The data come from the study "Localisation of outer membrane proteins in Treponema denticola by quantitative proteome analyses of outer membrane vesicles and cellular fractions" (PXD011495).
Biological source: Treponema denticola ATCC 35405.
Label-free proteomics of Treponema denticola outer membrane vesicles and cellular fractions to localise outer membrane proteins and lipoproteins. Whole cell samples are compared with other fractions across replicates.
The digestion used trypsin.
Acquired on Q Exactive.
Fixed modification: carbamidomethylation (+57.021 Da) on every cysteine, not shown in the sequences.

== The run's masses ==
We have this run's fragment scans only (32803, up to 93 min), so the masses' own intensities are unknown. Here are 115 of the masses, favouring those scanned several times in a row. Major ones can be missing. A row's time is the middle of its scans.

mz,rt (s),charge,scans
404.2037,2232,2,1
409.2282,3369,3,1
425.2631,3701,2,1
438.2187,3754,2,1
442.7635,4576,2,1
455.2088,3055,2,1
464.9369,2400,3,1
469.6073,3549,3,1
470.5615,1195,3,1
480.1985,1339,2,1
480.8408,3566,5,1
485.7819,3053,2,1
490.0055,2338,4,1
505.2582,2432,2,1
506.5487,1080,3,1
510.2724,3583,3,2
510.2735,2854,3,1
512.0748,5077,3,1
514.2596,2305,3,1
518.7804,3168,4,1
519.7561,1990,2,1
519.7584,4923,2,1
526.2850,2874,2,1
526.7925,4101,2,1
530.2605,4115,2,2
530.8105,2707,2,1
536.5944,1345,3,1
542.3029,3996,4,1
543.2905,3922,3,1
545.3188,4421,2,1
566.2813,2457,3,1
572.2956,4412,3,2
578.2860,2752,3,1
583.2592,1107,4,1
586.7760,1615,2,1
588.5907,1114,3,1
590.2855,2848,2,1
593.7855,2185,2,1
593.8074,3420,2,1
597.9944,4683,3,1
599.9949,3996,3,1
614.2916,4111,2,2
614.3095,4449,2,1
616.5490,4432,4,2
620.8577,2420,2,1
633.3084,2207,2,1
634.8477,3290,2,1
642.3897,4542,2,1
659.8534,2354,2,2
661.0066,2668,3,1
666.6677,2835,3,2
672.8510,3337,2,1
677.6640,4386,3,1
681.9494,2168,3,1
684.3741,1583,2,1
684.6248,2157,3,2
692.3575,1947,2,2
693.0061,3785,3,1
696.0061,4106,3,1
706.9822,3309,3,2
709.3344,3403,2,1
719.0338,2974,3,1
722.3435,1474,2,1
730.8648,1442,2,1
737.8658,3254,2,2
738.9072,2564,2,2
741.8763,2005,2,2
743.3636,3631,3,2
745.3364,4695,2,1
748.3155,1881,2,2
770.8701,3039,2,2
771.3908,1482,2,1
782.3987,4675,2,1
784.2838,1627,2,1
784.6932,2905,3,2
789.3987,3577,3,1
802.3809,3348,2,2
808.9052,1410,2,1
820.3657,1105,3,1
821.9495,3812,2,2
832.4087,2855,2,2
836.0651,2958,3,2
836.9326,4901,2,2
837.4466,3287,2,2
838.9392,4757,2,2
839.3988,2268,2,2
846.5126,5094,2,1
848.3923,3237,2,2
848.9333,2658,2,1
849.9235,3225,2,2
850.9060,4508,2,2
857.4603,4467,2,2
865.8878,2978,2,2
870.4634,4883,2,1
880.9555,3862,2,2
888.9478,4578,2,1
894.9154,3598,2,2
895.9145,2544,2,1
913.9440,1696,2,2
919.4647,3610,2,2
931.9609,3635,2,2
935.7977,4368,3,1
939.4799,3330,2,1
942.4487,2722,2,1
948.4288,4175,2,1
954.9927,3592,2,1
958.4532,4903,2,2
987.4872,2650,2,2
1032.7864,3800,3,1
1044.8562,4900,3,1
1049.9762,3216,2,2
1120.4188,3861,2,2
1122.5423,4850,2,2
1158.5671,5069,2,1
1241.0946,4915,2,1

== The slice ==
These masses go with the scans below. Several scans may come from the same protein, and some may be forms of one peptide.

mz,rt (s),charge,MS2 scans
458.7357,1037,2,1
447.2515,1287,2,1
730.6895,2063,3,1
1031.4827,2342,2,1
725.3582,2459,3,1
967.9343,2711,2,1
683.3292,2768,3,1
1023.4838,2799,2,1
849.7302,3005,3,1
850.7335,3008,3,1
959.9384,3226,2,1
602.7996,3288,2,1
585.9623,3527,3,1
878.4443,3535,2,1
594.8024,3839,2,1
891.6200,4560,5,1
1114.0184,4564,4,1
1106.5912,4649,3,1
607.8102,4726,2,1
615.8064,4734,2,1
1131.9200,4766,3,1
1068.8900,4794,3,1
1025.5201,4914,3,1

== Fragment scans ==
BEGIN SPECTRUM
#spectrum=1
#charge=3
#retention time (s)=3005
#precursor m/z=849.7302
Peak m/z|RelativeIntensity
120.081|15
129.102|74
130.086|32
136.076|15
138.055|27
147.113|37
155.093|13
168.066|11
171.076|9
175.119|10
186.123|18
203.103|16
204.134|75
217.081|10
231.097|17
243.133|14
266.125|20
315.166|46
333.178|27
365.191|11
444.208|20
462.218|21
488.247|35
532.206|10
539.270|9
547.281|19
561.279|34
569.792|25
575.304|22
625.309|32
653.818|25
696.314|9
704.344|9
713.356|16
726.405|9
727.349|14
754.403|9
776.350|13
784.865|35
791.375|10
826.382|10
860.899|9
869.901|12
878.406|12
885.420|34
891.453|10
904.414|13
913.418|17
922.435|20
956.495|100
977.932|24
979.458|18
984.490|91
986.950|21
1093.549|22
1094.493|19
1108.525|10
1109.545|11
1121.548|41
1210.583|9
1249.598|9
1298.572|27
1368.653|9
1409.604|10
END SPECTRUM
What each peak is:
147.113 → y1
204.134 → y2
333.178 → y3
462.218 → y4
575.304 → y5
704.344 → y6
791.375 → y7
878.406 → y8
979.458 → y9
1094.493 → y10
1298.572 → y12
1108.525 → y20++
231.097 → b2
488.247 → b4
885.420 → b8
984.490 → b9
1121.548 → b10
561.279 → b10++
1249.598 → b11
625.309 → b11++
653.818 → b12++
727.349 → b13++
784.865 → b14++
986.950 → b18++
129.102 → y1-H2O
130.086 → y1-NH3
186.123 → y2-H2O
315.166 → y3-H2O
444.208 → y4-H2O
1409.604 → y13-NH3
776.350 → b14-NH3++
826.382 → b15-H2O++
869.901 → b16-H2O++
913.418 → b17-H2O++
977.932 → b18-H2O++
203.103 → a2
956.495 → a9
1093.549 → a10
217.081 → internal DT
243.133 → internal EL
266.125 → internal HQ
365.191 → internal VHQ
120.081 → imm(F)
Best hit: TETRPGWGVHQGFDTSSELEEGK
Certainty: 0.99
Alternatives: none close

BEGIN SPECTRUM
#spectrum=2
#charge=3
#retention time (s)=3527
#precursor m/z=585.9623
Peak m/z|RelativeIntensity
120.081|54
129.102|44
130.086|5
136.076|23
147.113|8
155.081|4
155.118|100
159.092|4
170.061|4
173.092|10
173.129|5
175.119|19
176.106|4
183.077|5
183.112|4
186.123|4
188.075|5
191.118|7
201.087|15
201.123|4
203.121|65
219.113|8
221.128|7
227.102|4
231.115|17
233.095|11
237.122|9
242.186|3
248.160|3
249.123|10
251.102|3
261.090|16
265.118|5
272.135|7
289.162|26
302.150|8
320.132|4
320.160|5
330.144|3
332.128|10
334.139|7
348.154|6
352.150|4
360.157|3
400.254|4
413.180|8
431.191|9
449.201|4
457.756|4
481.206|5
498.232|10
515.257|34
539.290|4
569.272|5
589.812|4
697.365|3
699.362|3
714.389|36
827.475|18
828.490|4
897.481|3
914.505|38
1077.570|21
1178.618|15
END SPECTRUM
What each peak is:
175.119 → y1
289.162 → y2
515.257 → y4
714.389 → y6
827.475 → y7
914.505 → y8
457.756 → y8++
1077.570 → y9
539.290 → y9++
1178.618 → y10
589.812 → y10++
231.115 → b2
360.157 → b3
431.191 → b4
272.135 → y2-NH3
498.232 → y4-NH3
569.272 → y5-NH3
697.365 → y6-NH3
897.481 → y8-NH3
203.121 → a2
173.092 → internal EA-CO
173.129 → internal SL-CO
183.077 → internal EA-H2O
183.112 → internal SL-H2O
191.118 → internal AF-CO
201.087 → internal EA
201.123 → internal SL
219.113 → internal AF
221.128 → internal FT-CO
227.102 → internal PE
233.095 → internal ME-CO
237.122 → internal TY-CO
242.186 → internal LK
249.123 → internal FT
251.102 → internal YS
261.090 → internal ME
265.118 → internal TY
302.150 → internal AFT-H2O
320.160 → internal AFT
330.144 → internal EAF-H2O
332.128 → internal MEA
334.139 → internal TYS-H2O
348.154 → internal EAF
352.150 → internal TYS
400.254 → internal SLKA
449.201 → internal EAFT
120.081 → imm(F)
136.076 → imm(Y)
Best hit: VMEAFTYSLKAPENR
Certainty: 0.99
Alternatives: none close

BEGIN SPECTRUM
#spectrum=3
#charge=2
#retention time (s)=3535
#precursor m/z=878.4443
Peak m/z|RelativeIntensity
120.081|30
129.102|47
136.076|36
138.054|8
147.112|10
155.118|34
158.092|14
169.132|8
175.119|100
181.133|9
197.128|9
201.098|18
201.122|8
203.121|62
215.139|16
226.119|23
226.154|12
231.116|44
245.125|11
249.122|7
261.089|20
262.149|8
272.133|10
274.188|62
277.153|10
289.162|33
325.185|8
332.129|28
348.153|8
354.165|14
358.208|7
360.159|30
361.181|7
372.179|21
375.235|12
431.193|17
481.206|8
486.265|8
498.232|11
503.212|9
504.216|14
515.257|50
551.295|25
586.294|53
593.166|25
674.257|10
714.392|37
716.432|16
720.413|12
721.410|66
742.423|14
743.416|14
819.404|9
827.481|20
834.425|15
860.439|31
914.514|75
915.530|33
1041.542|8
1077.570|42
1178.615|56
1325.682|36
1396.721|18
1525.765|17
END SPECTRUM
The same neutral mass as scan 2, in a different charge state and at about the same time. Shared peaks include scan 2's y1, y2, y4, y6, y7, y8, y9 and y10.
What each peak is:
175.119 → y1
289.162 → y2
515.257 → y4
586.294 → y5
714.392 → y6
827.481 → y7
914.514 → y8
1077.570 → y9
1178.615 → y10
1325.682 → y11
1396.721 → y12
1525.765 → y13
231.116 → b2
360.159 → b3
431.193 → b4
158.092 → y1-NH3
272.133 → y2-NH3
498.232 → y4-NH3
203.121 → a2
201.122 → internal SL
249.122 → internal FT
261.089 → internal ME
332.129 → internal MEA
348.153 → internal EAF
120.081 → imm(F)
136.076 → imm(Y)
Best hit: VMEAFTYSLKAPENR
Certainty: 0.99
Alternatives: none close

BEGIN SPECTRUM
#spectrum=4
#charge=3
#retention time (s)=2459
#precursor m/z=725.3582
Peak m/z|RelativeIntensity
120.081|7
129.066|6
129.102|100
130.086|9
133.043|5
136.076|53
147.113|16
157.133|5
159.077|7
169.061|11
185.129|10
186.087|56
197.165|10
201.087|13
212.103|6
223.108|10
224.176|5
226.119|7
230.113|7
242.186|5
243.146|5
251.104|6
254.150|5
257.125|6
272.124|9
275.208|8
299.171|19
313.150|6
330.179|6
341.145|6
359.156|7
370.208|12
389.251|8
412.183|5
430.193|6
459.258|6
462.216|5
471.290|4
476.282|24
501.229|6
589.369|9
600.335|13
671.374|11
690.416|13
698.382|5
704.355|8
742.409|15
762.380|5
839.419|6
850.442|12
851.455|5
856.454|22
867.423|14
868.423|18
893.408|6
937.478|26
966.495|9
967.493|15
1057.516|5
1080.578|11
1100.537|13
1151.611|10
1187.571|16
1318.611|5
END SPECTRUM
What each peak is:
147.113 → y1
275.208 → y2
389.251 → y3
476.282 → y4
589.369 → y5
690.416 → y6
850.442 → y7
937.478 → y8
1100.537 → y9
1187.571 → y10
1318.611 → y11
242.186 → b2
471.290 → b5
600.335 → b6
671.374 → b7
742.409 → b8
856.454 → b9
893.408 → b17++
129.102 → y1-H2O
130.086 → y1-NH3
459.258 → y4-NH3
224.176 → b2-H2O
839.419 → b9-NH3
212.103 → internal SAA-H2O
230.113 → internal SAA
257.125 → internal AAN
272.124 → internal AAE
330.179 → internal SNK
359.156 → internal SAAE
133.043 → imm(C(cam))
136.076 → imm(Y)
Best hit: KISAAEAANMSYSCTISNKK
Certainty: 0.99
Alternatives: none close

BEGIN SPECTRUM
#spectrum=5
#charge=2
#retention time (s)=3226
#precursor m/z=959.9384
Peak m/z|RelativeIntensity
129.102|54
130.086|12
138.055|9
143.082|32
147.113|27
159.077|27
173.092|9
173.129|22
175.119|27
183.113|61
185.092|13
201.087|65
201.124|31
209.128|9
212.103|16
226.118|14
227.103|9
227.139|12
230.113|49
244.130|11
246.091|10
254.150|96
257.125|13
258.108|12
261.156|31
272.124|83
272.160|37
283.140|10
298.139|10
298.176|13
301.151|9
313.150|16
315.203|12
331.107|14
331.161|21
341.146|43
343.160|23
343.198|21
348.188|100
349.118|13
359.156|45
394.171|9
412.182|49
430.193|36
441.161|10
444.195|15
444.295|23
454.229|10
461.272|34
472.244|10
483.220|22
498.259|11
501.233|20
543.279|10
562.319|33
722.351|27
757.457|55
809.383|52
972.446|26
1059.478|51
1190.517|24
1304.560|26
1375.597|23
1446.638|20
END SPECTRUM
What each peak is:
147.113 → y1
261.156 → y2
348.188 → y3
461.272 → y4
562.319 → y5
722.351 → y6
809.383 → y7
972.446 → y8
1059.478 → y9
1190.517 → y10
1304.560 → y11
1375.597 → y12
1446.638 → y13
201.124 → b2
272.160 → b3
343.198 → b4
472.244 → b5
543.279 → b6
129.102 → y1-H2O
130.086 → y1-NH3
244.130 → y2-NH3
331.161 → y3-NH3
183.113 → b2-H2O
254.150 → b3-H2O
454.229 → b5-H2O
173.129 → a2
315.203 → a4
143.082 → internal AA
159.077 → internal SA
173.092 → internal AE-CO
201.087 → internal AE
212.103 → internal SAA-H2O
230.113 → internal SAA
246.091 → internal NM
257.125 → internal AAN
272.124 → internal AAE
331.107 → internal SCT-H2O
343.160 → internal AAEA
349.118 → internal SCT
359.156 → internal SAAE
Best hit: ISAAEAANMSYSCTISNK as its M+1 isotope
Certainty: 0.99
Alternatives: none close

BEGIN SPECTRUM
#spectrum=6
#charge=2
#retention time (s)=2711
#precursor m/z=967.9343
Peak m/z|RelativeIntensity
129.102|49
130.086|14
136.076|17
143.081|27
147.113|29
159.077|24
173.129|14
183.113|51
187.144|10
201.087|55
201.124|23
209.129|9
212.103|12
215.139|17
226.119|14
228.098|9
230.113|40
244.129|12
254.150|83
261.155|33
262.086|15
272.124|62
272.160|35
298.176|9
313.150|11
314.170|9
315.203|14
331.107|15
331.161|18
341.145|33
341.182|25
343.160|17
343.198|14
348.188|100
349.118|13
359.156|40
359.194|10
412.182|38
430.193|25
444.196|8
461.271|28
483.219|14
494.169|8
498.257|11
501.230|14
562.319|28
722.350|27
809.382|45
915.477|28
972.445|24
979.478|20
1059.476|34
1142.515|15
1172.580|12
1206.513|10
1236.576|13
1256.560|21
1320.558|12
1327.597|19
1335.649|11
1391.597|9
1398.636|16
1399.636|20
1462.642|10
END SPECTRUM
What each peak is:
147.113 → y1
261.155 → y2
348.188 → y3
461.271 → y4
562.319 → y5
722.350 → y6
809.382 → y7
972.445 → y8
1059.476 → y9
1206.513 → y10
1320.558 → y11
1391.597 → y12
1462.642 → y13
201.124 → b2
272.160 → b3
343.198 → b4
129.102 → y1-H2O
130.086 → y1-NH3
244.129 → y2-NH3
331.161 → y3-NH3
1142.515 → y10-CH4SO
1256.560 → y11-CH4SO
1327.597 → y12-CH4SO
1398.636 → y13-CH4SO
183.113 → b2-H2O
254.150 → b3-H2O
173.129 → a2
315.203 → a4
143.081 → internal AA
159.077 → internal SA
187.144 → internal TI-CO
201.087 → internal AE
212.103 → internal SAA-H2O
215.139 → internal TI
230.113 → internal SAA
262.086 → internal NM(ox)
272.124 → internal AAE
331.107 → internal NM(ox)S-H2O
343.160 → internal AAEA
349.118 → internal NM(ox)S
359.156 → internal SAAE
136.076 → imm(Y)
1399.636 → y13-CH4SO M+1
Best hit: ISAAEAANM(ox)SYSCTISNK as its M+1 isotope
Certainty: 0.99
Alternatives: none close

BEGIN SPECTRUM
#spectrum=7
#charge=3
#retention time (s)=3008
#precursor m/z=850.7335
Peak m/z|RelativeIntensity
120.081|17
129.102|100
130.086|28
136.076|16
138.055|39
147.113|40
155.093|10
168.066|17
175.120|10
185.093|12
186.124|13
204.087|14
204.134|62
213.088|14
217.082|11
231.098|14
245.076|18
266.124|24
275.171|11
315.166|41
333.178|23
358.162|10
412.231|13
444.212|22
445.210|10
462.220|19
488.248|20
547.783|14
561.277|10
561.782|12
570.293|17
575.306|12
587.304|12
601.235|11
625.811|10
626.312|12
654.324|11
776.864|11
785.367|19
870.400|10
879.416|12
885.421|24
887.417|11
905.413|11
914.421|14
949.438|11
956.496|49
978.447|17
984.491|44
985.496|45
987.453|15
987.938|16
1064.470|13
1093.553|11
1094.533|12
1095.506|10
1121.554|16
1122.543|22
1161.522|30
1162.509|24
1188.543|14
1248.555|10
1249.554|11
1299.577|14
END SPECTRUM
What each peak is:
147.113 → y1
204.134 → y2
333.178 → y3
462.220 → y4
575.306 → y5
231.098 → b2
488.248 → b4
885.421 → b8
984.491 → b9
1121.554 → b10
561.277 → b10++
129.102 → y1-H2O
130.086 → y1-NH3
186.124 → y2-H2O
315.166 → y3-H2O
444.212 → y4-H2O
213.088 → b2-H2O
870.400 → b16-NH3++
956.496 → a9
1093.553 → a10
412.231 → internal TRPG
120.081 → imm(F)
561.782 → b10++ M+1
985.496 → b9 M+1
Best hit: TETRPGWGVHQGFDTSSELEEGK as its M+3 isotope
Certainty: 0.85
Alternatives: TETRPGWGVHQ(deam)GFDTSSELEEGK as its M+2 isotope [0.05]
The 1 Da shift has two readings: isotope or deamidation.

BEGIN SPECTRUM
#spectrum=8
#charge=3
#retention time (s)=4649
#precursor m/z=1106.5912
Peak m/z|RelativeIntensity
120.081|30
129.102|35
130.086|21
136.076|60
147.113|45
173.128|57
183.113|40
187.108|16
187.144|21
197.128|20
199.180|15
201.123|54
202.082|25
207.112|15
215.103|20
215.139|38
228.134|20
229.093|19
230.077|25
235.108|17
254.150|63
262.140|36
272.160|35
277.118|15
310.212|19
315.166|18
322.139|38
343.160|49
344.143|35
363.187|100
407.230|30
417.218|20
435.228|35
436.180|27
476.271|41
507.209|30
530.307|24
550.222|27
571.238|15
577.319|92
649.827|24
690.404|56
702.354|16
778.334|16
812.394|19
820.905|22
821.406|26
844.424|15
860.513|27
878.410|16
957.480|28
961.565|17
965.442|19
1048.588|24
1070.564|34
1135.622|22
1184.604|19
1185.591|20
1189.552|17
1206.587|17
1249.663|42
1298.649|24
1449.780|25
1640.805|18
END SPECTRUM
What each peak is:
147.113 → y1
262.140 → y2
363.187 → y3
476.271 → y4
577.319 → y5
690.404 → y6
860.513 → y8
961.565 → y9
1048.588 → y10
1135.622 → y11
1249.663 → y12
1449.780 → y14
201.123 → b2
272.160 → b3
435.228 → b4
957.480 → b9
1070.564 → b10
1184.604 → b11
1298.649 → b12
649.827 → b12++
1640.805 → b15
820.905 → b15++
129.102 → y1-H2O
130.086 → y1-NH3
183.113 → b2-H2O
254.150 → b3-H2O
417.218 → b4-H2O
812.394 → b15-NH3++
173.128 → a2
407.230 → a4
187.144 → internal IT-CO
197.128 → internal IT-H2O
202.082 → internal NS
207.112 → internal AY-CO
215.139 → internal IT
228.134 → internal IN
229.093 → internal NN
230.077 → internal ND
235.108 → internal AY
315.166 → internal TVN
322.139 → internal SAY
343.160 → internal LND
136.076 → imm(Y)
821.406 → b15++ M+1
Best hit: ISAYLQSHGINNLNDLITVNSSTGIITITDK as its M+2 isotope
Certainty: 0.99
Alternatives: none close

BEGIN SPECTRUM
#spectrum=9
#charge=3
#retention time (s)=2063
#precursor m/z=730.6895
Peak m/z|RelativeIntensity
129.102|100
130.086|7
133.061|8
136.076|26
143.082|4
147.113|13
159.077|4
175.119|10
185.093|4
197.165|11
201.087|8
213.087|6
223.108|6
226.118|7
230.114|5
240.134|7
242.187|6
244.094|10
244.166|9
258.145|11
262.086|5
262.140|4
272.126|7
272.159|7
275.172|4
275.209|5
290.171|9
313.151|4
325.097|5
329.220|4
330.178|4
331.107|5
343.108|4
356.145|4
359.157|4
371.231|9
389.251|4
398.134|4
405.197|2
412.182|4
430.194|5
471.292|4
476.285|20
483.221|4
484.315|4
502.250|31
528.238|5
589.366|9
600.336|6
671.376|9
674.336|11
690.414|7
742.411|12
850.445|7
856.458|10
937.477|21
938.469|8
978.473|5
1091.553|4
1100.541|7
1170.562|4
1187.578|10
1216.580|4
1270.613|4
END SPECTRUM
Against scan 4, this peptide measures about 15.99 Da heavier. The peaks in common include scan 4's y3, y4, y5, y6, y7, y8, y9 and y10.
What each peak is:
147.113 → y1
275.209 → y2
389.251 → y3
476.285 → y4
589.366 → y5
690.414 → y6
850.445 → y7
937.477 → y8
1100.541 → y9
1187.578 → y10
242.187 → b2
329.220 → b3
471.292 → b5
600.336 → b6
671.376 → b7
742.411 → b8
856.458 → b9
502.250 → b10++
129.102 → y1-H2O
130.086 → y1-NH3
1170.562 → y10-NH3
1270.613 → y11-CH4SO
230.114 → internal SAA
272.126 → internal AAE
272.159 → internal ISA
330.178 → internal SNK
359.157 → internal SAAE
136.076 → imm(Y)
Best hit: KISAAEAANM(ox)SYSCTISNKK
Certainty: 0.99
Alternatives: none close
Another precursor seems to contribute: LKEISSESEAQLK [z=2] - b3 371.231, b4 484.315, y9 978.473, y10 1091.553

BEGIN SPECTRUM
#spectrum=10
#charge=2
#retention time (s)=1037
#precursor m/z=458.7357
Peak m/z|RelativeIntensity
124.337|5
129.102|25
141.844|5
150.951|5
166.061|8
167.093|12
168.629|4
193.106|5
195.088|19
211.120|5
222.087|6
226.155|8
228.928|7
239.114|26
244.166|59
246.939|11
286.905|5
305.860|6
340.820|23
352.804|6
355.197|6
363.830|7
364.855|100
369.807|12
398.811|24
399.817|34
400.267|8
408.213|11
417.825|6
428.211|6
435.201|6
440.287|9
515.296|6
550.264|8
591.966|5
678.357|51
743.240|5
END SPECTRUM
What each peak is:
244.166 → y2
400.267 → y3
515.296 → y4
678.357 → y5
408.213 → y6++
239.114 → b2
129.102 → y1-H2O
226.155 → y2-H2O
211.120 → a2
435.201 → internal YDR
Best hit: THYDRPK
Certainty: 0.99
Alternatives: none close

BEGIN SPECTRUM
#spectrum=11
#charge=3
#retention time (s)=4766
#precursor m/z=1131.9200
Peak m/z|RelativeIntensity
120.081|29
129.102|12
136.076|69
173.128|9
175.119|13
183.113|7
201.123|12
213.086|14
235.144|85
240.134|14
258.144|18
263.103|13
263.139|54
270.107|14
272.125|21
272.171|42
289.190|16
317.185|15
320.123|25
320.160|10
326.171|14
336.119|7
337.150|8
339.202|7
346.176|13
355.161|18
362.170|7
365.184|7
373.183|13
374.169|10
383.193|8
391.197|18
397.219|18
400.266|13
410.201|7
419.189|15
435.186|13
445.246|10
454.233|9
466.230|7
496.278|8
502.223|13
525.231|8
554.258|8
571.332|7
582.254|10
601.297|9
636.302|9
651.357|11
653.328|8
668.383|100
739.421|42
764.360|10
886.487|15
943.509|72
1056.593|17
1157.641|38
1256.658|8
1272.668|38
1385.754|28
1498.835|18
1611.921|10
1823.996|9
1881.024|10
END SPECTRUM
What each peak is:
175.119 → y1
272.171 → y2
400.266 → y3
571.332 → y5
668.383 → y6
739.421 → y7
886.487 → y8
943.509 → y9
1056.593 → y10
1157.641 → y11
1272.668 → y12
1385.754 → y13
1498.835 → y14
1611.921 → y15
1823.996 → y17
1881.024 → y18
263.139 → b2
525.231 → b4
582.254 → b5
651.357 → y6-NH3
764.360 → b7-H2O
235.144 → a2
554.258 → a5
173.128 → internal VT-CO
183.113 → internal VT-H2O
201.123 → internal VT
213.086 → internal PD
240.134 → internal GVT-H2O
258.144 → internal GVT
263.103 → internal FD
270.107 → internal GPD
272.125 → internal DGV
320.123 → internal FDG
326.171 → internal PDL
362.170 → internal VFD
383.193 → internal GPDL
397.219 → internal PGNK
419.189 → internal VFDG
120.081 → imm(F)
136.076 → imm(Y)
Best hit: YVFDGVTVGIGGGSTTGPDLLIDTIGFAPGNKPR as its M+2 isotope
Certainty: 0.99
Alternatives: none close

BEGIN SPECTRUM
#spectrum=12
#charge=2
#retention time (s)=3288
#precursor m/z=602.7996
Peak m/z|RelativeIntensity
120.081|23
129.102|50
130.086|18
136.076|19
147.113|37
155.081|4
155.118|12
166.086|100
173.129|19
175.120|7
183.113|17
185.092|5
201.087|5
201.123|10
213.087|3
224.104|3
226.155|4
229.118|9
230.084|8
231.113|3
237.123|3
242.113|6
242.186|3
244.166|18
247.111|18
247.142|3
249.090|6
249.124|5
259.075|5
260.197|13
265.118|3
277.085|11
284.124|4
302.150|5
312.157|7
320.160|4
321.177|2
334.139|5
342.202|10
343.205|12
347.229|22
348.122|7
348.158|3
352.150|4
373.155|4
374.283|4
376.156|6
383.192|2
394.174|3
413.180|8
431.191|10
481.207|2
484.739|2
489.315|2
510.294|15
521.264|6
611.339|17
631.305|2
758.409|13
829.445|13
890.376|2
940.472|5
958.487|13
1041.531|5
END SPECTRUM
What each peak is:
147.113 → y1
260.197 → y2
347.229 → y3
510.294 → y4
611.339 → y5
758.409 → y6
829.445 → y7
958.487 → y8
247.111 → b2
376.156 → b3
129.102 → y1-H2O
130.086 → y1-NH3
242.186 → y2-H2O
940.472 → y8-H2O
1041.531 → y9-CH4SO
183.113 → b2-CH4SO
312.157 → b3-CH4SO
383.192 → b4-CH4SO
631.305 → b6-CH4SO
348.158 → a3
302.150 → internal AFT-H2O
320.160 → internal AFT
334.139 → internal TYS-H2O
348.122 → internal M(ox)EA
352.150 → internal TYS
120.081 → imm(F)
136.076 → imm(Y)
Best hit: VM(ox)EAFTYSLK
Certainty: 0.99
Alternatives: none close

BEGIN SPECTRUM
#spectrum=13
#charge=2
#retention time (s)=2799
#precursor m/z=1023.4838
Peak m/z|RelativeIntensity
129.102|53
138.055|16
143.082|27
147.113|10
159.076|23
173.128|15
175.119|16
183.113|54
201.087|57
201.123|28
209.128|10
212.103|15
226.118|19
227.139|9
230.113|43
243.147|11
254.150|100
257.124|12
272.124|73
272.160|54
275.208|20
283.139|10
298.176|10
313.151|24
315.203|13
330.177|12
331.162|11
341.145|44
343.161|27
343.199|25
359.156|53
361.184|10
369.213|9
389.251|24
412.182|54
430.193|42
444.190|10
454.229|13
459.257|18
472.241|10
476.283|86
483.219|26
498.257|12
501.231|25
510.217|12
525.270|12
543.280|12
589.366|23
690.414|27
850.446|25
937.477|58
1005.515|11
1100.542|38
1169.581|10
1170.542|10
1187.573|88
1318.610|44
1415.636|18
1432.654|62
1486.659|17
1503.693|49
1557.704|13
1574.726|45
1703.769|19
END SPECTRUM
Relative to scan 4, this peptide measures about 128.10 Da lighter. Recurring here: scan 4's y4, y5, y6, y7, y8, y9, y10 and y11. Moved by the same mass: scan 4's b5 to 343.199 (b4 here), b6 to 472.241 (b5 here), b7 to 543.280 (b6 here).
What each peak is:
147.113 → y1
275.208 → y2
389.251 → y3
476.283 → y4
589.366 → y5
690.414 → y6
850.446 → y7
937.477 → y8
1100.542 → y9
1187.573 → y10
1318.610 → y11
1432.654 → y12
1503.693 → y13
1574.726 → y14
1703.769 → y15
201.123 → b2
272.160 → b3
343.199 → b4
472.241 → b5
543.280 → b6
129.102 → y1-H2O
459.257 → y4-NH3
1170.542 → y10-NH3
1415.636 → y12-NH3
1486.659 → y13-NH3
1557.704 → y14-NH3
183.113 → b2-H2O
254.150 → b3-H2O
454.229 → b5-H2O
525.270 → b6-H2O
173.128 → a2
315.203 → a4
143.082 → internal AA
159.076 → internal SA
201.087 → internal AE
212.103 → internal SAA-H2O
230.113 → internal SAA
243.147 → internal NK
257.124 → internal AAN
272.124 → internal AAE
330.177 → internal SNK
343.161 → internal AAEA
359.156 → internal SAAE
Best hit: ISAAEAANMSYSCTISNKK
Certainty: 0.99
Alternatives: none close

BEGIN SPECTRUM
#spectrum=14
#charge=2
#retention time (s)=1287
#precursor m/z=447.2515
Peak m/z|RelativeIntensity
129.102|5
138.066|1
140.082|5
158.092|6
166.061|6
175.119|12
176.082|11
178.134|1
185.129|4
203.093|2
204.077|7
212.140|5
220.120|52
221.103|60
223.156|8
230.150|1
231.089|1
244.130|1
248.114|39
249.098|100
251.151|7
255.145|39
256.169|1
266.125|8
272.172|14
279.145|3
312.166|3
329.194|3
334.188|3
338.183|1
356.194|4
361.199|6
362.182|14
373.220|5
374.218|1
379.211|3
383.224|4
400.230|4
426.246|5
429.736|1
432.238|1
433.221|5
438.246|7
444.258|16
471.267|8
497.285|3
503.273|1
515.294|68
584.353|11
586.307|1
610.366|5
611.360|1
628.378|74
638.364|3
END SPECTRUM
What each peak is:
175.119 → y1
272.172 → y2
373.220 → y3
444.258 → y4
515.294 → y5
628.378 → y6
383.224 → y7++
266.125 → b2
379.211 → b3
158.092 → y1-NH3
255.145 → y2-NH3
356.194 → y3-NH3
426.246 → y4-H2O
497.285 → y5-H2O
610.366 → y6-H2O
374.218 → y7-H2O++
248.114 → b2-H2O
249.098 → b2-NH3
361.199 → b3-H2O
362.182 → b3-NH3
432.238 → b4-H2O
433.221 → b4-NH3
503.273 → b5-H2O
438.246 → prec-H2O++
185.129 → internal LA
223.156 → internal HL-CO
244.130 → internal AAT
251.151 → internal HL
Best hit: QHLAATPR
Certainty: 0.99
Alternatives: none close

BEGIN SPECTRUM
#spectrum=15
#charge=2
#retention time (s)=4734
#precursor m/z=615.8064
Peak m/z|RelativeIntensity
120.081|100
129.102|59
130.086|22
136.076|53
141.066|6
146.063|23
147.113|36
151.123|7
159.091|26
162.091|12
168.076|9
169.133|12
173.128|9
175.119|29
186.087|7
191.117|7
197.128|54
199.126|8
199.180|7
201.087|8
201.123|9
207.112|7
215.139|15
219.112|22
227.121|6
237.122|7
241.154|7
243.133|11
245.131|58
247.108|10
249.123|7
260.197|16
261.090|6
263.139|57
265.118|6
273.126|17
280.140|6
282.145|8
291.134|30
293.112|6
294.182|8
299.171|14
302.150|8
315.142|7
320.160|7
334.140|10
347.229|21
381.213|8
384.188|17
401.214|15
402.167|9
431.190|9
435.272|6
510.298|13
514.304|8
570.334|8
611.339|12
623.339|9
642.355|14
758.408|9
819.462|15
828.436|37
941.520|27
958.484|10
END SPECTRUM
Relative to scan 12, the neutral mass is about 26.01 Da heavier. Shared peaks include that scan's y1, y2, y3, y5, y6 and y8. Shifted by that mass: scan 12's b2 to 273.126, b3 to 402.167.
What each peak is:
147.113 → y1
260.197 → y2
347.229 → y3
611.339 → y5
758.408 → y6
958.484 → y8
273.126 → b2
402.167 → b3
129.102 → y1-H2O
130.086 → y1-NH3
245.131 → a2
302.150 → internal AFT-H2O
320.160 → internal AFT
120.081 → imm(F)
136.076 → imm(Y)
Best hit: (ac)-VMEAFTYSLK
Certainty: 0.90
Alternatives: none close

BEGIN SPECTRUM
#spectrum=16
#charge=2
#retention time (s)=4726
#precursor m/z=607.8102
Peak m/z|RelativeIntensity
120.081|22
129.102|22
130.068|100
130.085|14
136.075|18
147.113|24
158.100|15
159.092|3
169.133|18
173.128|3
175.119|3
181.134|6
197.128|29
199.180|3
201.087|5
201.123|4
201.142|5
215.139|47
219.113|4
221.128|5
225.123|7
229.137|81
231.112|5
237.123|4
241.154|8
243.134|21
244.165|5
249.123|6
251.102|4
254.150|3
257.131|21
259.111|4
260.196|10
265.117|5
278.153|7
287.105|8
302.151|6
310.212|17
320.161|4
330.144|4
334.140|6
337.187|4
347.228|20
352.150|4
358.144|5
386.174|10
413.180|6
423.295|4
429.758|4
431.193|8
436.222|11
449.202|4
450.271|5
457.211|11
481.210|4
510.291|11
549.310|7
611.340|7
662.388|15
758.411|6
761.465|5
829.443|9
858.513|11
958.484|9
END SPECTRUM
Compared with scan 12, the neutral mass is about 10.02 Da heavier. The peaks in common include scan 12's y1, y2, y3, y4, y5, y6, y7 and y8. Shifted by that mass: scan 12's b2 to 257.131, b3 to 386.174.
What each peak is:
147.113 → y1
260.196 → y2
347.228 → y3
510.291 → y4
611.340 → y5
758.411 → y6
829.443 → y7
958.484 → y8
257.131 → b2
386.174 → b3
457.211 → b4
129.102 → y1-H2O
130.085 → y1-NH3
229.137 → a2
302.151 → internal AFT-H2O
320.161 → internal AFT
334.140 → internal TYS-H2O
352.150 → internal TYS
449.202 → internal EAFT
120.081 → imm(F)
136.075 → imm(Y)
Best hit: (+26)-VMEAFTYSLK
Certainty: 0.90
Alternatives: none close

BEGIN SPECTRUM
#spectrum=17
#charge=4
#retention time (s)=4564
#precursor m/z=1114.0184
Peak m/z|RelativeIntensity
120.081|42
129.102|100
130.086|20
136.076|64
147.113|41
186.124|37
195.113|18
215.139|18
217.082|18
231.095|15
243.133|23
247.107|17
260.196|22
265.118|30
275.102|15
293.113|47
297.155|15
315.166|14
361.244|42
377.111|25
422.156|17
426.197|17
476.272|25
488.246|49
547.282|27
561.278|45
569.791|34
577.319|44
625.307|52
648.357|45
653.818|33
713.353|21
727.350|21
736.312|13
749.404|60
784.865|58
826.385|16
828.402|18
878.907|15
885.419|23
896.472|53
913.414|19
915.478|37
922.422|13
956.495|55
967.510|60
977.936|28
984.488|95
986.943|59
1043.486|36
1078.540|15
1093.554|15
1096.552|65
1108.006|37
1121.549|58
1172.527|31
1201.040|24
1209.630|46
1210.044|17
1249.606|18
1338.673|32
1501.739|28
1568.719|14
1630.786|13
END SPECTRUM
What each peak is:
147.113 → y1
260.196 → y2
361.244 → y3
476.272 → y4
577.319 → y5
648.357 → y6
749.404 → y7
896.472 → y8
967.510 → y9
1096.552 → y10
1209.630 → y11
1338.673 → y12
1501.739 → y13
1630.786 → y14
231.095 → b2
488.246 → b4
828.402 → b7
885.419 → b8
984.488 → b9
1121.549 → b10
561.278 → b10++
1249.606 → b11
625.307 → b11++
653.818 → b12++
727.350 → b13++
1568.719 → b14
784.865 → b14++
878.907 → b16++
922.422 → b17++
986.943 → b18++
1043.486 → b19++
1108.006 → b20++
1172.527 → b21++
1201.040 → b22++
129.102 → y1-H2O
130.086 → y1-NH3
1078.540 → y10-H2O
826.385 → b15-H2O++
913.414 → b17-H2O++
977.936 → b18-H2O++
956.495 → a9
1093.554 → a10
186.124 → internal GK
215.139 → internal TL
217.082 → internal DT
243.133 → internal EL
265.118 → internal EY-CO
275.102 → internal EY-H2O
293.113 → internal EY
297.155 → internal EGK-H2O
315.166 → internal EGK
422.156 → internal EYE
120.081 → imm(F)
136.076 → imm(Y)
Best hit: TETRPGWGVHQGFDTSSELEEGKEYEYEIEAFTATDTLK as its M+2 isotope
Certainty: 0.99
Alternatives: none close

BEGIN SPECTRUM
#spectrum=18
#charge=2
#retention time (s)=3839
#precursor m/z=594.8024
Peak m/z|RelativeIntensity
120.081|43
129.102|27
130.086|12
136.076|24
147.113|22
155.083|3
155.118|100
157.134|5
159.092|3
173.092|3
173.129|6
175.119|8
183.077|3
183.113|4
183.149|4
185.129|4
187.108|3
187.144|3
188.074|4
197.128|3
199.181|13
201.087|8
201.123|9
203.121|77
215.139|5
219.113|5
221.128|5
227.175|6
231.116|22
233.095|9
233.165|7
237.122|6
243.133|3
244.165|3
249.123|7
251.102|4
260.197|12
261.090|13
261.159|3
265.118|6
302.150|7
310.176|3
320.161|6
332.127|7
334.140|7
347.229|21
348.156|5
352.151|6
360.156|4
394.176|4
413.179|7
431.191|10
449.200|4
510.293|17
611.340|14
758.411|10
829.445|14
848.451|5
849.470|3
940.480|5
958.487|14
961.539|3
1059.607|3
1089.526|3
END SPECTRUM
Compared with scan 12, this peptide measures about 15.99 Da lighter. Recurring here: that scan's y1, y2, y3, y4, y5, y6, y7 and y8. Shifted by that mass: scan 12's b2 to 231.116, b3 to 360.156.
What each peak is:
147.113 → y1
260.197 → y2
347.229 → y3
510.293 → y4
611.340 → y5
758.411 → y6
829.445 → y7
958.487 → y8
1089.526 → y9
231.116 → b2
360.156 → b3
431.191 → b4
129.102 → y1-H2O
130.086 → y1-NH3
940.480 → y8-H2O
203.121 → a2
173.092 → internal EA-CO
173.129 → internal SL-CO
183.077 → internal EA-H2O
183.113 → internal SL-H2O
201.087 → internal EA
201.123 → internal SL
219.113 → internal AF
221.128 → internal FT-CO
233.095 → internal ME-CO
237.122 → internal TY-CO
249.123 → internal FT
251.102 → internal YS
261.090 → internal ME
265.118 → internal TY
302.150 → internal AFT-H2O
320.161 → internal AFT
332.127 → internal MEA
334.140 → internal TYS-H2O
348.156 → internal EAF
352.151 → internal TYS
449.200 → internal EAFT
120.081 → imm(F)
136.076 → imm(Y)
Best hit: VMEAFTYSLK
Certainty: 0.99
Alternatives: none close

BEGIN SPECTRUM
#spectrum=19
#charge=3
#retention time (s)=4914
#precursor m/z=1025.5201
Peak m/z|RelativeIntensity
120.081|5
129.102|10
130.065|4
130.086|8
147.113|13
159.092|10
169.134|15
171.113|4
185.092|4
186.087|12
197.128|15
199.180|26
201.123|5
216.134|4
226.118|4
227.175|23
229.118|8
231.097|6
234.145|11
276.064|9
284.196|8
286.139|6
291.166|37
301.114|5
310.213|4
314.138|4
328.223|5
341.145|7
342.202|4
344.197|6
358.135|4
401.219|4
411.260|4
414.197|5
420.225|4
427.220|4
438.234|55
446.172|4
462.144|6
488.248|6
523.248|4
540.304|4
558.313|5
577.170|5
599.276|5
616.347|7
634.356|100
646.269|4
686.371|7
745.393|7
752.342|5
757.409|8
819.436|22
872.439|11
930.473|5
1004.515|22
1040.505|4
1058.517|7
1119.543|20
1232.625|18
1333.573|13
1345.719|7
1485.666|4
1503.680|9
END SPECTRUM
What each peak is:
147.113 → y1
234.145 → y2
291.166 → y3
438.234 → y4
634.356 → y6
819.436 → y8
1004.515 → y10
1119.543 → y11
1232.625 → y12
1345.719 → y13
227.175 → b2
328.223 → b3
558.313 → b5
686.371 → b6
757.409 → b7
872.439 → b8
1058.517 → b9
1333.573 → b11
1503.680 → b13
129.102 → y1-H2O
130.086 → y1-NH3
216.134 → y2-H2O
420.225 → y4-H2O
616.347 → y6-H2O
745.393 → y7-NH3
401.219 → y8-H2O++
930.473 → y9-NH3
310.213 → b3-H2O
411.260 → b4-H2O
540.304 → b5-H2O
1040.505 → b9-H2O
1485.666 → b13-H2O
199.180 → a2
169.134 → internal PV-CO
171.113 → internal LG
186.087 → internal GQ
197.128 → internal PV
201.123 → internal DL-CO
226.118 → internal QP
229.118 → internal DL
231.097 → internal TE
276.064 → internal CD
284.196 → internal LGL
286.139 → internal DLG
301.114 → internal DGQ
342.202 → internal ILD
344.197 → internal PVF
358.135 → internal DGQG
414.197 → internal LDGQ
446.172 → internal CDLG
462.144 → internal DWC
488.248 → internal PVFGS
577.170 → internal DWCD
120.081 → imm(F)
159.092 → imm(W)
Best hit: LLTTEQADWCDLGLLILDGQGQPVFGSK
Certainty: 0.99
Alternatives: none close

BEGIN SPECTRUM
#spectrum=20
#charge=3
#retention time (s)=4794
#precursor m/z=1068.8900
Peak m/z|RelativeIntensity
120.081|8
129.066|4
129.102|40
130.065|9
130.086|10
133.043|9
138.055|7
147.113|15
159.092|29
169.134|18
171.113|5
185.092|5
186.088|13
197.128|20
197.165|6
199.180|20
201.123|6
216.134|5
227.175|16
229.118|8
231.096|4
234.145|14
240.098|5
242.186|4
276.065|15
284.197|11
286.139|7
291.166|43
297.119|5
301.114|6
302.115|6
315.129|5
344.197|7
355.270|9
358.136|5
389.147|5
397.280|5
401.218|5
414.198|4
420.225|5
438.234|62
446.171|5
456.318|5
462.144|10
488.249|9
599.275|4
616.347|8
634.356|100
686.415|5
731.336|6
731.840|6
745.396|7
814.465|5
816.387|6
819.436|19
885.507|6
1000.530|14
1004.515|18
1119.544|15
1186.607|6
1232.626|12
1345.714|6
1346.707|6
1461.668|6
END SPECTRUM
What each peak is:
147.113 → y1
234.145 → y2
291.166 → y3
438.234 → y4
634.356 → y6
819.436 → y8
1004.515 → y10
1119.544 → y11
1232.626 → y12
1345.714 → y13
242.186 → b2
355.270 → b3
456.318 → b4
686.415 → b6
814.465 → b7
885.507 → b8
1000.530 → b9
1186.607 → b10
1461.668 → b12
731.336 → b12++
816.387 → b14++
129.102 → y1-H2O
130.086 → y1-NH3
216.134 → y2-H2O
420.225 → y4-H2O
616.347 → y6-H2O
401.218 → y8-H2O++
169.134 → b3-H2O++
171.113 → internal LG
186.088 → internal GQ
197.128 → internal PV
199.180 → internal LL-CO
201.123 → internal DL-CO
227.175 → internal LL
229.118 → internal DL
231.096 → internal TE
276.065 → internal CD
284.197 → internal LGL
286.139 → internal DLG
301.114 → internal DGQ
302.115 → internal DW
315.129 → internal QAD
344.197 → internal PVF
358.136 → internal DGQG
389.147 → internal CDL
397.280 → internal LGLL
414.198 → internal LDGQ
446.171 → internal CDLG
462.144 → internal DWC
488.249 → internal PVFGS
120.081 → imm(F)
133.043 → imm(C(cam))
159.092 → imm(W)
731.840 → b12++ M+1
1346.707 → y13 M+1
Best hit: KLLTTEQADWCDLGLLILDGQGQPVFGSK as its M+2 isotope
Certainty: 0.99
Alternatives: none close

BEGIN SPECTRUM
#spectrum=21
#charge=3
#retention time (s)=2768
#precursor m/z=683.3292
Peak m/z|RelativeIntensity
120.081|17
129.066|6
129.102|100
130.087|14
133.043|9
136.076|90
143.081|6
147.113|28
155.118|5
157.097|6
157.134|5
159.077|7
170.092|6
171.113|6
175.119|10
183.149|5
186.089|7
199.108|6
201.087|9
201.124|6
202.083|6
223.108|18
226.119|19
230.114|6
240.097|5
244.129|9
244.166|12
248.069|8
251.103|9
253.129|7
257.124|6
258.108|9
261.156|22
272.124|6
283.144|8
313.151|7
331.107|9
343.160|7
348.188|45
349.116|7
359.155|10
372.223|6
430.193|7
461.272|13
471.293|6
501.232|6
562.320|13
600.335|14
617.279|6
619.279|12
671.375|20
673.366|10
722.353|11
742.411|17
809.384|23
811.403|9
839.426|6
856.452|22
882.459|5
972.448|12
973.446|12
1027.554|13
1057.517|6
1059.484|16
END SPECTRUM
What each peak is:
147.113 → y1
261.156 → y2
348.188 → y3
461.272 → y4
562.320 → y5
722.353 → y6
809.384 → y7
972.448 → y8
1059.484 → y9
471.293 → b5
600.335 → b6
671.375 → b7
742.411 → b8
856.452 → b9
129.102 → y1-H2O
130.087 → y1-NH3
244.129 → y2-NH3
839.426 → b9-NH3
143.081 → internal AA
159.077 → internal SA
186.089 → internal AN
201.087 → internal AE
201.124 → internal IS
202.083 → internal SN
223.108 → internal SY-CO
230.114 → internal SAA
248.069 → internal SC
251.103 → internal SY
257.124 → internal AAN
272.124 → internal AAE
331.107 → internal SCT-H2O
343.160 → internal AAEA
349.116 → internal SCT
359.155 → internal SAAE
133.043 → imm(C(cam))
136.076 → imm(Y)
973.446 → y8 M+1
Best hit: KISAAEAANMSYSCTISNK as its M+2 isotope
Certainty: 0.99
Alternatives: none close

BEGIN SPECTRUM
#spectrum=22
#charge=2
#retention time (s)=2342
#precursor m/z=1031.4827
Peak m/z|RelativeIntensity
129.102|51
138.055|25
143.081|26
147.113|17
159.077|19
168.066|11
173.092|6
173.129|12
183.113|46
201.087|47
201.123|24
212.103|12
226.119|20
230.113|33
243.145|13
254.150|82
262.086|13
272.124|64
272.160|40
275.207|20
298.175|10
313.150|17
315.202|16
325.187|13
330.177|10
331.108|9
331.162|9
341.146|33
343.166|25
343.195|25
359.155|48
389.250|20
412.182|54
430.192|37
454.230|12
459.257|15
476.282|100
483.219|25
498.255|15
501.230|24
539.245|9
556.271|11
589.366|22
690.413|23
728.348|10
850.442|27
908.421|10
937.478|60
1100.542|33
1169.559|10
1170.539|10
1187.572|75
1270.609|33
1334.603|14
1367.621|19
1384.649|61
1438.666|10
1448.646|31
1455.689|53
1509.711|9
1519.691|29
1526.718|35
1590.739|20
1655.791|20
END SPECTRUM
Relative to scan 13, this peptide measures about 16.00 Da heavier. Recurring here: that scan's y3, y4, y5, y6, y7, y8, y9 and y10. Moved by the same mass: that scan's y11 to 1334.603, y12 to 1448.646, y13 to 1519.691, y14 to 1590.739.
What each peak is:
147.113 → y1
275.207 → y2
389.250 → y3
476.282 → y4
589.366 → y5
690.413 → y6
850.442 → y7
937.478 → y8
1100.542 → y9
1187.572 → y10
1334.603 → y11
1448.646 → y12
1519.691 → y13
1590.739 → y14
201.123 → b2
272.160 → b3
343.195 → b4
728.348 → b8
129.102 → y1-H2O
459.257 → y4-NH3
1169.559 → y10-H2O
1170.539 → y10-NH3
1270.609 → y11-CH4SO
1384.649 → y12-CH4SO
1455.689 → y13-CH4SO
1526.718 → y14-CH4SO
183.113 → b2-H2O
254.150 → b3-H2O
325.187 → b4-H2O
454.230 → b5-H2O
173.129 → a2
315.202 → a4
143.081 → internal AA
159.077 → internal SA
173.092 → internal AE-CO
201.087 → internal AE
212.103 → internal SAA-H2O
230.113 → internal SAA
243.145 → internal NK
262.086 → internal NM(ox)
272.124 → internal AAE
330.177 → internal SNK
359.155 → internal SAAE
Best hit: ISAAEAANM(ox)SYSCTISNKK
Certainty: 0.99
Alternatives: none close

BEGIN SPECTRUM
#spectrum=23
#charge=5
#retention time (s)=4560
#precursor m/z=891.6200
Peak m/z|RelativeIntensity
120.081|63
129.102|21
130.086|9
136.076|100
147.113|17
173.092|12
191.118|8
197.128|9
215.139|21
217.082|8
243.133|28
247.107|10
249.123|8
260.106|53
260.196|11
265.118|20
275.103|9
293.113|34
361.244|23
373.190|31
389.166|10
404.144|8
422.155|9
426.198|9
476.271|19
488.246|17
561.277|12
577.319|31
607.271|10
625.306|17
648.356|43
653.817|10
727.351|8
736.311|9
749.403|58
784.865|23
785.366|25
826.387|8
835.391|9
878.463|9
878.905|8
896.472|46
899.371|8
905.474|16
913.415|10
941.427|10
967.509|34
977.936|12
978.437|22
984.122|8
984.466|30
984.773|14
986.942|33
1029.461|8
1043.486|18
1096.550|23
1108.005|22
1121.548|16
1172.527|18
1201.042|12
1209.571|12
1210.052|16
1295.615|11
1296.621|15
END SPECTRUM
What each peak is:
147.113 → y1
260.196 → y2
361.244 → y3
476.271 → y4
577.319 → y5
648.356 → y6
749.403 → y7
896.472 → y8
967.509 → y9
1096.550 → y10
488.246 → b4
1121.548 → b10
561.277 → b10++
625.306 → b11++
653.817 → b12++
727.351 → b13++
784.865 → b14++
835.391 → b15++
878.905 → b16++
986.942 → b18++
1043.486 → b19++
1108.005 → b20++
1172.527 → b21++
1201.042 → b22++
129.102 → y1-H2O
130.086 → y1-NH3
878.463 → y8-H2O
1295.615 → y22-H2O++
826.387 → b15-H2O++
913.415 → b17-H2O++
977.936 → b18-H2O++
978.437 → b18-NH3++
173.092 → internal TA
197.128 → internal TL-H2O
215.139 → internal TL
217.082 → internal DT
243.133 → internal EL
249.123 → internal FT
265.118 → internal EY-CO
275.103 → internal EY-H2O
293.113 → internal EY
389.166 → internal TATD
404.144 → internal EYE-H2O
422.155 → internal EYE
120.081 → imm(F)
136.076 → imm(Y)
785.366 → b14++ M+1
Best hit: TETRPGWGVHQGFDTSSELEEGKEYEYEIEAFTATDTLK as its M+3 isotope
Certainty: 0.99
Alternatives: none close

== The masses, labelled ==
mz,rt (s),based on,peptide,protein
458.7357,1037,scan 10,THYDRPK,prcA
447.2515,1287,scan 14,QHLAATPR,prcA
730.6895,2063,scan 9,KISAAEAANM(ox)SYSCTISNKK,prcA
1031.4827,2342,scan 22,ISAAEAANM(ox)SYSCTISNKK,prcA
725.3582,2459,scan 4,KISAAEAANMSYSCTISNKK,prcA
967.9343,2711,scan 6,ISAAEAANM(ox)SYSCTISNK as its M+1 isotope,prcA
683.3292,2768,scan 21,KISAAEAANMSYSCTISNK as its M+2 isotope,prcA
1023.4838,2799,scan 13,ISAAEAANMSYSCTISNKK,prcA
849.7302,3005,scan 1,TETRPGWGVHQGFDTSSELEEGK,prcA
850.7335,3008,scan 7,TETRPGWGVHQGFDTSSELEEGK as its M+3 isotope,prcA
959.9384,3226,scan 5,ISAAEAANMSYSCTISNK as its M+1 isotope,prcA
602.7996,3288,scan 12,VM(ox)EAFTYSLK,prcA
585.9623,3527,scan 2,VMEAFTYSLKAPENR,prcA
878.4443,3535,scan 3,VMEAFTYSLKAPENR,prcA
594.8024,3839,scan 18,VMEAFTYSLK,prcA
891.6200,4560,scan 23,TETRPGWGVHQGFDTSSELEEGKEYEYEIEAFTATDTLK as its M+3 isotope,prcA
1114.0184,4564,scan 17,TETRPGWGVHQGFDTSSELEEGKEYEYEIEAFTATDTLK as its M+2 isotope,prcA
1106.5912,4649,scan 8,ISAYLQSHGINNLNDLITVNSSTGIITITDK as its M+2 isotope,prcA
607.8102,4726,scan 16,(+26)-VMEAFTYSLK,prcA
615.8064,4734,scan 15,(ac)-VMEAFTYSLK,prcA
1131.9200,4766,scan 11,YVFDGVTVGIGGGSTTGPDLLIDTIGFAPGNKPR as its M+2 isotope,prcA
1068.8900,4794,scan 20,KLLTTEQADWCDLGLLILDGQGQPVFGSK as its M+2 isotope,prcA
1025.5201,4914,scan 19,LLTTEQADWCDLGLLILDGQGQPVFGSK,prcA

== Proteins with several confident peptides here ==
- Scans 1, 2, 3, 4, 5, 6, 7, 8, 9, 10, 11, 12, 13, 14, 15, 16, 17, 18, 19, 20, 21, 22 and 23: 14 peptides of Protease complex-associated polypeptide (prcA, F7ITJ4). These scans cover residues 366-411, 419-433, 435-482, 485-518 and 524-562 of its 639 residues.